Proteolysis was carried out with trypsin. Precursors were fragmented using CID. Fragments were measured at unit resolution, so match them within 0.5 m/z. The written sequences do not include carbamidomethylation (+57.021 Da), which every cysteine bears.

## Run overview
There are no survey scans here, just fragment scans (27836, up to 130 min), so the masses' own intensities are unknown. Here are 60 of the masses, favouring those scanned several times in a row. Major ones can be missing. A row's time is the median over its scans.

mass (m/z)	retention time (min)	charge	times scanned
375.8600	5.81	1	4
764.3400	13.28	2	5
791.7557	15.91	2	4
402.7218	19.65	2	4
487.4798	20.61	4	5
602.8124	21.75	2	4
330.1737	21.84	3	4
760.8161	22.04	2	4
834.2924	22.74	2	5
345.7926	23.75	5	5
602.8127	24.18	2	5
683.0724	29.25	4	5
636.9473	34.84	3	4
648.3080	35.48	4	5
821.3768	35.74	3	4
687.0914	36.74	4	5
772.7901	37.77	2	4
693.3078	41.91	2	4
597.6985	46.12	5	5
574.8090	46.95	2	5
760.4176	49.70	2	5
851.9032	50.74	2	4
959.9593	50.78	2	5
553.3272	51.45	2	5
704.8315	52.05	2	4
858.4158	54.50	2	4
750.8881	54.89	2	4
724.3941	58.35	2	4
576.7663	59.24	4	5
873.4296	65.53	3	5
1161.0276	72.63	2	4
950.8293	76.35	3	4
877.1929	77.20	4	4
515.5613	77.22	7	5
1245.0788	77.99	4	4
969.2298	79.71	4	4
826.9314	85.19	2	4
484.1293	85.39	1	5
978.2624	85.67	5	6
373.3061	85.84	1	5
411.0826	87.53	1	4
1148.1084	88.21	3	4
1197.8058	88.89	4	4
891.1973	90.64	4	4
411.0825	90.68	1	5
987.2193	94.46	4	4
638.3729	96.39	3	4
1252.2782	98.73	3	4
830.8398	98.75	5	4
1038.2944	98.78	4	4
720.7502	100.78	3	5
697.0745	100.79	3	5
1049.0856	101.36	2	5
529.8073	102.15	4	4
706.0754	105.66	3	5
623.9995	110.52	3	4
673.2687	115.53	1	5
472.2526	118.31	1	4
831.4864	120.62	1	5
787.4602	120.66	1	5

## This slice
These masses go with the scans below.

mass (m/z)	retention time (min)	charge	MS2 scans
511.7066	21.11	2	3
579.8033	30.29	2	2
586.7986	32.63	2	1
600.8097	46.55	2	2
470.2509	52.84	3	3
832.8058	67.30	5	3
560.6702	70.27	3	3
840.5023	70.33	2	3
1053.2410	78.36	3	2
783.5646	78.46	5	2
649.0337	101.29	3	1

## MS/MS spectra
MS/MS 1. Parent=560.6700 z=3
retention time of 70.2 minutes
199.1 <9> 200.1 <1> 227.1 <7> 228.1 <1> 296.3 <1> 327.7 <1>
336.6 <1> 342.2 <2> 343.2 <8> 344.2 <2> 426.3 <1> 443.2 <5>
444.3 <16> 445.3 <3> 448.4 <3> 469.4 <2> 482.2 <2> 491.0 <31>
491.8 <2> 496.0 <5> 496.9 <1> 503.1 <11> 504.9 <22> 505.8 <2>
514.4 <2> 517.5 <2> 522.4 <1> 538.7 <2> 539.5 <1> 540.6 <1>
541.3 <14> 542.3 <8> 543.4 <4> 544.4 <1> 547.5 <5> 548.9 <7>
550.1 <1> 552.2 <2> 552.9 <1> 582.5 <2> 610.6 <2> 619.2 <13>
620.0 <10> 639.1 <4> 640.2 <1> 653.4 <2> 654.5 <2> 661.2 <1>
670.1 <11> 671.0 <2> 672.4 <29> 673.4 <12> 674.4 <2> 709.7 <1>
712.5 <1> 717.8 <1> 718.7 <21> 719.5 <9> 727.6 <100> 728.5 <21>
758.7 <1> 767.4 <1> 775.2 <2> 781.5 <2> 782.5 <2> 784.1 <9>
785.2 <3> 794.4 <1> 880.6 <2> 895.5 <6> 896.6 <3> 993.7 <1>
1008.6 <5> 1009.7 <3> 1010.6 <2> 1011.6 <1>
Putative peptide: LLDTPIKNLLDTPVK
ID confidence: secure
Marked peaks: 199.1 is a2, 227.1 is b2, 342.2 is b3, 343.2 is y3, 443.2 is b4, 444.3 is y4, 445.3 is y4 iso1, 448.4 is b8++, 504.9 is b9++, 541.3 is y5-H2O, 619.2 is y11++ or b11++, 654.5 is y6-H2O, 670.1 is y12++, 672.4 is y6, 673.4 is y6 iso1, 727.6 is y13++, 784.1 is y14++, 895.5 is b8, 896.6 is b8 iso1, 1008.6 is b9, 1009.7 is b9 iso1

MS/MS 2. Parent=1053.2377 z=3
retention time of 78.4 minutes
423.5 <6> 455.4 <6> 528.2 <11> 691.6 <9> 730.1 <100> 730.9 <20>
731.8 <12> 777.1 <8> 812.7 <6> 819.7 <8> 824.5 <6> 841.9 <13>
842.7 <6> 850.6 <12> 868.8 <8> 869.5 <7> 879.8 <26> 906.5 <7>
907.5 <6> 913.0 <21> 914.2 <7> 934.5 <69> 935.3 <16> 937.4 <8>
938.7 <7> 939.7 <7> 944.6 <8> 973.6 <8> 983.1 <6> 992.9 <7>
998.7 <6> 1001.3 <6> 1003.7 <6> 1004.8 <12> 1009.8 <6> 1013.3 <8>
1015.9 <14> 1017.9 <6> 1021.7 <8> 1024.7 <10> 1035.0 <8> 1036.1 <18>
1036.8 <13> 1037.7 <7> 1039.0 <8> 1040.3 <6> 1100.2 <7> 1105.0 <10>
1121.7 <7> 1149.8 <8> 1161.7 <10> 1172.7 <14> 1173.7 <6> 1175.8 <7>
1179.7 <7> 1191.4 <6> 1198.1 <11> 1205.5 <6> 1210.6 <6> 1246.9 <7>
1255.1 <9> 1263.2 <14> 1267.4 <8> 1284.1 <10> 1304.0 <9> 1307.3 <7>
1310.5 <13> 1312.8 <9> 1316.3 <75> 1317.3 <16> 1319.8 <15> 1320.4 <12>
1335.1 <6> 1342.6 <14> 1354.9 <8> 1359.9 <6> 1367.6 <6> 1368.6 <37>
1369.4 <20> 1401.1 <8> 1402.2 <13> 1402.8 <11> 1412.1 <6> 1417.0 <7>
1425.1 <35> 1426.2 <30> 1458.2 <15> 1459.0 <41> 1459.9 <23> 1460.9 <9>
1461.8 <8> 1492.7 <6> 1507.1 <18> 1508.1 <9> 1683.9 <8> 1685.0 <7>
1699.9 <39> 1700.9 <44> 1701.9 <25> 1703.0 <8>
Putative peptide: NKDGIPAVVERLEYDPNRSANIALVLYK
ID confidence: probable
Marked peaks: 423.5 is y3, 528.2 is b5, 730.1 is y13++, 819.7 is y7, 850.6 is b15++, 868.8 is y15++, 879.8 is b24+++, 934.5 is y25+++, 1004.8 is b27+++ or y9, 1179.7 is b11, 1267.4 is y22++, 1368.6 is b25++, 1401.1 is y25++, 1425.1 is b26++, 1458.2 is y26++, 1459.0 is y13, 1459.9 is y13 iso1, 1699.9 is b15, 1700.9 is b15 iso1

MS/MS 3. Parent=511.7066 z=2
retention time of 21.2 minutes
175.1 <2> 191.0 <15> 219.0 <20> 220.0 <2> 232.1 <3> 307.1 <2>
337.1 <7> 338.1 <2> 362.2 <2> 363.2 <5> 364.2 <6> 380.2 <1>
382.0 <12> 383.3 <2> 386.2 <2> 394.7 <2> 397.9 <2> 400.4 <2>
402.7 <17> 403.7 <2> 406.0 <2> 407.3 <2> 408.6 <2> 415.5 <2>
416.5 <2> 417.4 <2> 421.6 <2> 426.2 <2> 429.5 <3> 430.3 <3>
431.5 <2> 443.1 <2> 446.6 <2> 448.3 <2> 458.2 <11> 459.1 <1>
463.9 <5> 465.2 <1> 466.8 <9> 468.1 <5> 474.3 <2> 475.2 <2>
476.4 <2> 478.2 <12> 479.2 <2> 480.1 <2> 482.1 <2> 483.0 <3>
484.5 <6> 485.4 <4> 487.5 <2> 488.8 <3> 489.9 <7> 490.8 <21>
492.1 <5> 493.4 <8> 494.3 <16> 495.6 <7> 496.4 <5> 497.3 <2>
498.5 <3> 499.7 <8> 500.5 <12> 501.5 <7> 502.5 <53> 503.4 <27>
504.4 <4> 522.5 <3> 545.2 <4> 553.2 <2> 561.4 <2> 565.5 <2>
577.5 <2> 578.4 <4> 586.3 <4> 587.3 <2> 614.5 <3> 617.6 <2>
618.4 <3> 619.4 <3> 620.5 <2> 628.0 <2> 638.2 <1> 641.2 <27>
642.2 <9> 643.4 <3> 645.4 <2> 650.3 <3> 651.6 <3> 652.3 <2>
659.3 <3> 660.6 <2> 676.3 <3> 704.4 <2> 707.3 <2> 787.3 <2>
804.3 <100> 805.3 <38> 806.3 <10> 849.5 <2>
Putative peptide: SMYYNGCK
ID confidence: secure
Marked peaks: 191.0 is a2, 219.0 is b2, 382.0 is b3, 402.7 is y6++, 478.2 is y4, 479.2 is y4 iso1, 502.5 is precursor-H2O++, 545.2 is b4, 641.2 is y5, 642.2 is y5 iso1, 659.3 is b5, 804.3 is y6, 805.3 is y6 iso1

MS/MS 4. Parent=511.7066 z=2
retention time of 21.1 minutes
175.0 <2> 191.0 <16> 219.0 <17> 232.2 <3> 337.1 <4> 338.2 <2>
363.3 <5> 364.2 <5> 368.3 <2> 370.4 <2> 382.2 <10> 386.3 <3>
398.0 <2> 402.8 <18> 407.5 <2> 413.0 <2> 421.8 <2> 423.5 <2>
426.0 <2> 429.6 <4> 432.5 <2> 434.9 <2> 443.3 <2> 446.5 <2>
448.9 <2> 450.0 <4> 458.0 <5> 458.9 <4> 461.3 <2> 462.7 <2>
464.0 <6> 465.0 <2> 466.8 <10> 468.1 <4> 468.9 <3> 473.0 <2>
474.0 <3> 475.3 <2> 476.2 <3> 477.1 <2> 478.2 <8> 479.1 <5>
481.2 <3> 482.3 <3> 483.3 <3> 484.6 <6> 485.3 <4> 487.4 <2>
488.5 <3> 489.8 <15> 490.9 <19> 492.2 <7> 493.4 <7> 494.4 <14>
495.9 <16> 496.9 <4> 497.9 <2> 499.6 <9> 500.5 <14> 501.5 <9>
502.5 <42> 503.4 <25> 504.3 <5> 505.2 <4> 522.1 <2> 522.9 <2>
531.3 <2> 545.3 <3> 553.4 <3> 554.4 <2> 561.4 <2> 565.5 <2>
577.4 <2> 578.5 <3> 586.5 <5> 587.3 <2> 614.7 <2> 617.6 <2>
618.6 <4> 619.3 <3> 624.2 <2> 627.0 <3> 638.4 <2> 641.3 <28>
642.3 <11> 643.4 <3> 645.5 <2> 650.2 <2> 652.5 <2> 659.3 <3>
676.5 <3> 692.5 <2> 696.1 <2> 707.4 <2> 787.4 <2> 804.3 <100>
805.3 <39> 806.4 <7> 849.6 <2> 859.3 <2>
The same precursor as scan 3 and at about the same time. The peaks in common include scan 3's b2, b3, b4, b5, y4, y5, y6 and y6++.
Putative peptide: SMYYNGCK
ID confidence: secure
Marked peaks: 191.0 is a2, 219.0 is b2, 382.2 is b3, 402.8 is y6++, 478.2 is y4, 502.5 is precursor-H2O++, 545.3 is b4, 641.3 is y5, 642.3 is y5 iso1, 659.3 is b5, 804.3 is y6, 805.3 is y6 iso1

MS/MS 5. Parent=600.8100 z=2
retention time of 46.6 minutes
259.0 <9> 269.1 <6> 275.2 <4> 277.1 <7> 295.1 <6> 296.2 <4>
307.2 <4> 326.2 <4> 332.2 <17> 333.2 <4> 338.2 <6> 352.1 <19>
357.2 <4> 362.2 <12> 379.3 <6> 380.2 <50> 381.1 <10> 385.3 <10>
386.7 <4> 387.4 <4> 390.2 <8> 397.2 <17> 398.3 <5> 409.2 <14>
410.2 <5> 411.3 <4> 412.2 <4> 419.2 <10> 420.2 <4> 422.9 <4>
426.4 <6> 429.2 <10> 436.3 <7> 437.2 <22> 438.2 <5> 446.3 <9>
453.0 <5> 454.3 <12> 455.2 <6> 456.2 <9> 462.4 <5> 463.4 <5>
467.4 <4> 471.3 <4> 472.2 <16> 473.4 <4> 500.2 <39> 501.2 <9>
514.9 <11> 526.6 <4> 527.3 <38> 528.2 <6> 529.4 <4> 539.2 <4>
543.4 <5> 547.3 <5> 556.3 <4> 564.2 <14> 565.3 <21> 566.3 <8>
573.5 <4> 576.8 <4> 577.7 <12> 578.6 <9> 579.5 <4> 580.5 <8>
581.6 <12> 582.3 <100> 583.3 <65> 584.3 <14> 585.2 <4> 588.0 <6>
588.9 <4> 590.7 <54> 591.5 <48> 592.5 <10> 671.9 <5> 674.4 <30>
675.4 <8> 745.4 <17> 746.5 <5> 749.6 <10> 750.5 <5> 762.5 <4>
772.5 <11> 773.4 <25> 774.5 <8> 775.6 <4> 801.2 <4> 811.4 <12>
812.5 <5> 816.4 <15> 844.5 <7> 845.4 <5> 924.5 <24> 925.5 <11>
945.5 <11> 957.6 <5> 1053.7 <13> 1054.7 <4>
Putative peptide: AAIEAAGGK[+42.0106]IEE
ID confidence: secure
Marked peaks: 277.1 is y2, 357.2 is a4, 385.3 is b4, 390.2 is y3, 456.2 is b5, 527.3 is b6, 528.2 is b6 iso1, 543.4 is y4-NH3, 565.3 is y11++, 674.4 is y6, 675.4 is y6 iso1, 745.4 is y7, 746.5 is y7 iso1, 811.4 is b9, 812.5 is b9 iso1, 816.4 is y8, 924.5 is b10, 925.5 is b10 iso1, 945.5 is y9, 1053.7 is b11, 1054.7 is b11 iso1

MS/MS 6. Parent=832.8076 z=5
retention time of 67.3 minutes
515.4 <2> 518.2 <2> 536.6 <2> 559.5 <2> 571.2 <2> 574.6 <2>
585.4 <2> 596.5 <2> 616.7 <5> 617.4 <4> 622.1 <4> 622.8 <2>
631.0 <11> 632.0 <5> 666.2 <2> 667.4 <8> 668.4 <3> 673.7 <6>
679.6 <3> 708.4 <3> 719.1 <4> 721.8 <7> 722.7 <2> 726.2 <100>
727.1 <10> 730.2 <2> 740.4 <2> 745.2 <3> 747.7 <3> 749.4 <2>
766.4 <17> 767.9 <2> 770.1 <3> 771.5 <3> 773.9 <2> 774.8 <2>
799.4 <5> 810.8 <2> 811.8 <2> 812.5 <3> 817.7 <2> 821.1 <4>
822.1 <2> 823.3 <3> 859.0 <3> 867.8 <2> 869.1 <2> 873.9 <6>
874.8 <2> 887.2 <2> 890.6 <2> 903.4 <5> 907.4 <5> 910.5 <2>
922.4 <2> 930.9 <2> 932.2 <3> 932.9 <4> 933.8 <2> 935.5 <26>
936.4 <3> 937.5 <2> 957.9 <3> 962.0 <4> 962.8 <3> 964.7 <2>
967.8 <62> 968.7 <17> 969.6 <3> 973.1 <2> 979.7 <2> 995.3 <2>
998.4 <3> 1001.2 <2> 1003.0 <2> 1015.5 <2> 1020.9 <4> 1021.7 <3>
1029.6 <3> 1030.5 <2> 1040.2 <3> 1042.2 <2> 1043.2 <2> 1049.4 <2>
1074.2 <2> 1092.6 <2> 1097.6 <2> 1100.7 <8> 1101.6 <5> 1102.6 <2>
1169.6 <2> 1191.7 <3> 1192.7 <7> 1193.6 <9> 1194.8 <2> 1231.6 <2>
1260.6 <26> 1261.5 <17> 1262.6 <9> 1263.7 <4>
Putative peptide: no reliable match

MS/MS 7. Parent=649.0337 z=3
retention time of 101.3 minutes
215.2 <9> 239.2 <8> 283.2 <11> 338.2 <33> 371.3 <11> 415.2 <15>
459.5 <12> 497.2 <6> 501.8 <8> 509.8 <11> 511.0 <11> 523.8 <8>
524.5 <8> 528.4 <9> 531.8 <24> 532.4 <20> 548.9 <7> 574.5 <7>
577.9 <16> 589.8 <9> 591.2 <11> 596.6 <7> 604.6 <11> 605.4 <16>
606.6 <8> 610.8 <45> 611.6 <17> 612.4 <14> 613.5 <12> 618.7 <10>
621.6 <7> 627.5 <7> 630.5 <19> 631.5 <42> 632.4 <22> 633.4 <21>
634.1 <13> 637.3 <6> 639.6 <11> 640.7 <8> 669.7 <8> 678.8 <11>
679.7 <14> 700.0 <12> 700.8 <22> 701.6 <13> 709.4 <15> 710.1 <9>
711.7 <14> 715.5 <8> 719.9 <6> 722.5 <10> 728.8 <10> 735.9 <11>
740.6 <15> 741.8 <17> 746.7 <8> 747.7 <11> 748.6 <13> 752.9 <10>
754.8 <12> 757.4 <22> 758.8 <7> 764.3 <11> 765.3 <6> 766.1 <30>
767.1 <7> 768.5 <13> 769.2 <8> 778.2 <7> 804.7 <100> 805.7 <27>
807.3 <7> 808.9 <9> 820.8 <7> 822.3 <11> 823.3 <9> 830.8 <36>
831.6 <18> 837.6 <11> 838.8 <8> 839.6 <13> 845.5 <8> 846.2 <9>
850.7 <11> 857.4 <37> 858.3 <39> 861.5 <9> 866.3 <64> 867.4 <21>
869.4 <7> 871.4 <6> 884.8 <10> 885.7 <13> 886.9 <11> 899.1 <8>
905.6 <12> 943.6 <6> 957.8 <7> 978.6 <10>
Putative peptide: DVAEILLEGLRRLEYR
ID confidence: secure
Marked peaks: 215.2 is b2, 338.2 is y2, 415.2 is b4, 531.8 is y8++, 605.4 is b11++, 610.8 is y15+++, 709.4 is y11++, 766.1 is y12++, 804.7 is b14++, 830.8 is y13++, 866.3 is y14++

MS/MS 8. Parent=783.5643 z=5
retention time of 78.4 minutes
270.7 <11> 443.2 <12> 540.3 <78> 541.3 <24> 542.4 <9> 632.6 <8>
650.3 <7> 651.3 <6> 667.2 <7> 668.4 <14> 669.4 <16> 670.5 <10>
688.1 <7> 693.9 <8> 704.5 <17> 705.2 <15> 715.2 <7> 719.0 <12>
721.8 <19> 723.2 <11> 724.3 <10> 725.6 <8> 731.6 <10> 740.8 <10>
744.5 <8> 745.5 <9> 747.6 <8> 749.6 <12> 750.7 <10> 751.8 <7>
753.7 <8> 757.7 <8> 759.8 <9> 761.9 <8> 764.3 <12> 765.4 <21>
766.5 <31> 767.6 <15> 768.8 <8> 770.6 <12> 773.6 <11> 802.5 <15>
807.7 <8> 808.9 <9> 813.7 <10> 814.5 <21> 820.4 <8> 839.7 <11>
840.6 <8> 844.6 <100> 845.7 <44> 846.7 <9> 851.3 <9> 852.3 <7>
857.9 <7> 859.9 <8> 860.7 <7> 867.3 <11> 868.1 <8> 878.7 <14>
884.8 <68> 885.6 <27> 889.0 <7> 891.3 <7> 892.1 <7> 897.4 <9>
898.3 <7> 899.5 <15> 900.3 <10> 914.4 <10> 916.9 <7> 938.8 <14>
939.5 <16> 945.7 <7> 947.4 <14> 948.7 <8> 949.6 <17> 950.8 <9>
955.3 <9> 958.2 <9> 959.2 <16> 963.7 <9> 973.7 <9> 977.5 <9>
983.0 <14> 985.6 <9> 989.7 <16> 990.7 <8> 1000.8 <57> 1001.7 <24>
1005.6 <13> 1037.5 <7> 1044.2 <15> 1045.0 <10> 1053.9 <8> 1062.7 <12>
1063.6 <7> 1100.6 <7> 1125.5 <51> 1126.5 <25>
Putative peptide: TREGNDFYHEMTDSNVIDKVSLVYGQMNEPPGNR with an M+1 precursor
ID confidence: favoured
Next best: TREGNDFYHEMTDSNVIDKVSLVYGQ[+0.9840]MNEPPGNR (outside chance)
Marked peaks (best match): 443.2 is y4, 540.3 is y5, 541.3 is y5 iso1, 669.4 is y6, 820.4 is b7, 884.8 is b23+++, 899.5 is b15++, 914.4 is y8, 1000.8 is b26+++, 1005.6 is b17++, 1053.9 is b18-H2O++, 1125.5 is b29+++

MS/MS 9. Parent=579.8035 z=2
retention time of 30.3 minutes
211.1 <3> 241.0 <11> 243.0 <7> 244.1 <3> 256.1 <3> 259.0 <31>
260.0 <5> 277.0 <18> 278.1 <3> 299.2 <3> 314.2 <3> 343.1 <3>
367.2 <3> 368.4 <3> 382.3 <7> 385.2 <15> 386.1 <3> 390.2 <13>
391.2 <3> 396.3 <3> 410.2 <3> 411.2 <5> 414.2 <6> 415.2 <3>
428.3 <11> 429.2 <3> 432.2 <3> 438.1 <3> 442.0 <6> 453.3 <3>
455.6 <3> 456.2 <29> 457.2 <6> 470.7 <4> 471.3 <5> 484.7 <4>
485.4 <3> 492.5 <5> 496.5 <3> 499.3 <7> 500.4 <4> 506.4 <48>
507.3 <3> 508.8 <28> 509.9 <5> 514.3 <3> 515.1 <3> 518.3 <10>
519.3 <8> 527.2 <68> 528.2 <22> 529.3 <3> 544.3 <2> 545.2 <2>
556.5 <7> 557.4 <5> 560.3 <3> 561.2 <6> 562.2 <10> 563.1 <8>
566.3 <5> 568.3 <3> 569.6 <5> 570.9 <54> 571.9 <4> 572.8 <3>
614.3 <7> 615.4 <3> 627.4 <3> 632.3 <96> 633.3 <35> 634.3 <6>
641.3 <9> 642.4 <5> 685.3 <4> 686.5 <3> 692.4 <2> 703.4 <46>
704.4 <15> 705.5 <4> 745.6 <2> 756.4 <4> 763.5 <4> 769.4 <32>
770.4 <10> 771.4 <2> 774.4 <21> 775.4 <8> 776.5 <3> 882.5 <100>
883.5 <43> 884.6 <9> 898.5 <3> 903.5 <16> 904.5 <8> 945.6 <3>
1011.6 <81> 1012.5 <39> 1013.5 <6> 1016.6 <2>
Relative to scan 5, the neutral mass is about 42.01 Da lighter. Shared peaks include scan 5's b4, b5, b6, y2 and y3. Shifted by that mass: scan 5's b9 to 769.4, b10 to 882.5, b11 to 1011.6, y6 to 632.3, y7 to 703.4.
Putative peptide: AAIEAAGGKIEE
ID confidence: secure
Marked peaks: 256.1 is b3, 277.0 is y2, 367.2 is b4-H2O, 385.2 is b4, 386.1 is b4 iso1, 390.2 is y3, 391.2 is y3 iso1, 428.3 is a5, 438.1 is b5-H2O, 456.2 is b5, 457.2 is b5 iso1, 506.4 is b11++, 508.8 is y10++, 518.3 is y4, 527.2 is b6, 528.2 is b6 iso1, 566.3 is b7-H2O, 570.9 is precursor-H2O++, 614.3 is y6-H2O, 615.4 is y6-H2O iso1, 632.3 is y6, 633.3 is y6 iso1, 641.3 is b8, 642.4 is b8 iso1, 685.3 is y7-H2O, 703.4 is y7, 704.4 is y7 iso1, 756.4 is y8-H2O, 769.4 is b9, 770.4 is b9 iso1, 774.4 is y8, 775.4 is y8 iso1, 882.5 is b10, 883.5 is b10 iso1, 903.5 is y9, 904.5 is y9 iso1, 1011.6 is b11, 1012.5 is b11 iso1, 1016.6 is y10

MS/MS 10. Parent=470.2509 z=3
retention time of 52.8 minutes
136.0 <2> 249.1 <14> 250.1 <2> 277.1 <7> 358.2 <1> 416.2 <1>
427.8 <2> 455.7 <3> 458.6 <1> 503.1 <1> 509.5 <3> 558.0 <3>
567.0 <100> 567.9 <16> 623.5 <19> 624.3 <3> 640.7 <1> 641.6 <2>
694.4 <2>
Putative peptide: YLDSVHFFRPK
ID confidence: secure
Marked peaks: 249.1 is a2, 277.1 is b2, 509.5 is y8++, 558.0 is y9-H2O++, 567.0 is y9++, 623.5 is y10++, 694.4 is y5

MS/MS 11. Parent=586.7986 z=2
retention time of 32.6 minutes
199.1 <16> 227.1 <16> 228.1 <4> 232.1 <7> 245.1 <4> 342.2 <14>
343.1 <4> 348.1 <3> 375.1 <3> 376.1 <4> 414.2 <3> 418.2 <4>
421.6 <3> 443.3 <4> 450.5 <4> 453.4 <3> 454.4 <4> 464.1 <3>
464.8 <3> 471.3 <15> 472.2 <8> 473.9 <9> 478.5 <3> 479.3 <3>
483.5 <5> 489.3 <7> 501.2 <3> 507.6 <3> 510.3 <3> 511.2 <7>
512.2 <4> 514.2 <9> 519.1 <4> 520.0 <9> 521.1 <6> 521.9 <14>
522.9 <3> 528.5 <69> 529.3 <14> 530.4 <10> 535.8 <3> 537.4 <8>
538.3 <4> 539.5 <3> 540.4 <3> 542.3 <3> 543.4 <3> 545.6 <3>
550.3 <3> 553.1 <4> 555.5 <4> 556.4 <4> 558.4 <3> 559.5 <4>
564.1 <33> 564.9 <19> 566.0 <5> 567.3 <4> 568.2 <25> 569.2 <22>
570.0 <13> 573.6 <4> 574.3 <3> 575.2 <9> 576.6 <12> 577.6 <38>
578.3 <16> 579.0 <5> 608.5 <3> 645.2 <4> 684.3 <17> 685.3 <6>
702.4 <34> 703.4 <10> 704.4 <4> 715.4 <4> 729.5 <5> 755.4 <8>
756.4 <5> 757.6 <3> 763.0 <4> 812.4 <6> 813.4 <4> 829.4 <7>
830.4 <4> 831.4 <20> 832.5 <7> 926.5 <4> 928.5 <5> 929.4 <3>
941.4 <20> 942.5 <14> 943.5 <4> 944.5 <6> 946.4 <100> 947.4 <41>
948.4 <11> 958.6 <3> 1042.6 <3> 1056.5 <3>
Putative peptide: LLDEGRAGENV
ID confidence: secure
Marked peaks: 199.1 is a2, 227.1 is b2, 232.1 is y2, 342.2 is b3, 418.2 is y4, 443.3 is a4, 471.3 is b4, 473.9 is y9++, 489.3 is y5, 510.3 is b5-H2O, 528.5 is b10++ or b5, 577.6 is precursor-H2O++, 684.3 is b6, 702.4 is y7, 703.4 is y7 iso1, 755.4 is b7, 756.4 is b7 iso1, 812.4 is b8, 831.4 is y8, 832.5 is y8 iso1, 928.5 is y9-H2O, 941.4 is b9, 942.5 is b9 iso1, 946.4 is y9, 947.4 is y9 iso1

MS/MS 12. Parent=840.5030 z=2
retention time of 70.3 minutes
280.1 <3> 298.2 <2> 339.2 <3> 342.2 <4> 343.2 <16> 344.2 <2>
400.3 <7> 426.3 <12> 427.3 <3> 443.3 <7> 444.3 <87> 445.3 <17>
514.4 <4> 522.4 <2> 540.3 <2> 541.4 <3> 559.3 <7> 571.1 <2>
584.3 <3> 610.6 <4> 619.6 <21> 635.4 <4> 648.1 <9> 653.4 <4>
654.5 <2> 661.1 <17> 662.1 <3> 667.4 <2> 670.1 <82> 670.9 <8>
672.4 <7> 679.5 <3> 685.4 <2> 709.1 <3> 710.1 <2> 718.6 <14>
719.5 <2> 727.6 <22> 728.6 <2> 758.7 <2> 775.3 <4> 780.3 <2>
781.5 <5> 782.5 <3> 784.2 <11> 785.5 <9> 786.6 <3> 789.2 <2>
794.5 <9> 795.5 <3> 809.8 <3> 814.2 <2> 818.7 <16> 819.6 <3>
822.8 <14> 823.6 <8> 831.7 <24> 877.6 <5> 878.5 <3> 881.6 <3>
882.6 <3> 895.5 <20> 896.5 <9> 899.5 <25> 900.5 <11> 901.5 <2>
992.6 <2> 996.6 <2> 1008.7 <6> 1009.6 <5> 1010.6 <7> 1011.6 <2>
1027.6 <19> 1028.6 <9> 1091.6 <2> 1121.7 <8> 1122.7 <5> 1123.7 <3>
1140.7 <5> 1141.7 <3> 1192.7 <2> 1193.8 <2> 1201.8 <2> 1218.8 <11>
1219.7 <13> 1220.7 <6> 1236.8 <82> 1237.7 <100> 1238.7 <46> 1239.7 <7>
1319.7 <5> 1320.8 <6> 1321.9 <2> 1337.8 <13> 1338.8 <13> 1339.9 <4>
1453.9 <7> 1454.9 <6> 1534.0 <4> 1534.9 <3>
Same neutral mass as scan 1, in a different charge state and at about the same time. Shared peaks include scan 1's b8, b9, y3, y4, y6, y12++, y13++ and y14++.
Putative peptide: LLDTPIKNLLDTPVK
ID confidence: secure
Marked peaks: 342.2 is b3, 343.2 is y3, 426.3 is y4-H2O or b4-NH3, 443.3 is b4, 444.3 is y4, 445.3 is y4 iso1, 522.4 is b5-H2O, 540.3 is b5, 541.4 is y5-H2O, 559.3 is y5, 619.6 is y11++, 635.4 is b6-H2O, 653.4 is b6, 661.1 is y12-H2O++ or b12-NH3++, 670.1 is y12++, 672.4 is y6, 727.6 is y13++, 781.5 is b7, 782.5 is b7 iso1, 784.2 is y14++, 785.5 is y7, 786.6 is y7 iso1, 831.7 is precursor-H2O++, 877.6 is b8-H2O, 895.5 is b8, 896.5 is b8 iso1, 899.5 is y8, 900.5 is y8 iso1, 1008.7 is b9, 1010.6 is y9-NH3, 1011.6 is y9-NH3 iso1, 1027.6 is y9, 1028.6 is y9 iso1, 1121.7 is b10, 1140.7 is y10, 1141.7 is y10 iso1, 1218.8 is b11-H2O, 1219.7 is b11-NH3 or y11-H2O, 1236.8 is b11, 1237.7 is y11, 1238.7 is y11 iso1, 1319.7 is b12-H2O, 1337.8 is b12, 1338.8 is y12, 1339.9 is y12 iso1, 1453.9 is y13, 1454.9 is y13 iso1, 1534.0 is b14, 1534.9 is b14 iso1

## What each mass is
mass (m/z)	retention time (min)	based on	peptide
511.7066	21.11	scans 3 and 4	SMYYNGCK
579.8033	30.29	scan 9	AAIEAAGGKIEE
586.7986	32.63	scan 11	LLDEGRAGENV
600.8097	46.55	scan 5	AAIEAAGGK[+42.0106]IEE
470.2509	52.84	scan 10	YLDSVHFFRPK
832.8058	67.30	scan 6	unknown
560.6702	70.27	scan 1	LLDTPIKNLLDTPVK
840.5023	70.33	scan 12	LLDTPIKNLLDTPVK
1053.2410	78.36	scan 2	NKDGIPAVVERLEYDPNRSANIALVLYK
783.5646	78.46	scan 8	TREGNDFYHEMTDSNVIDKVSLVYGQMNEPPGNR with an M+1 precursor (uncertain)
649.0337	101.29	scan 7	DVAEILLEGLRRLEYR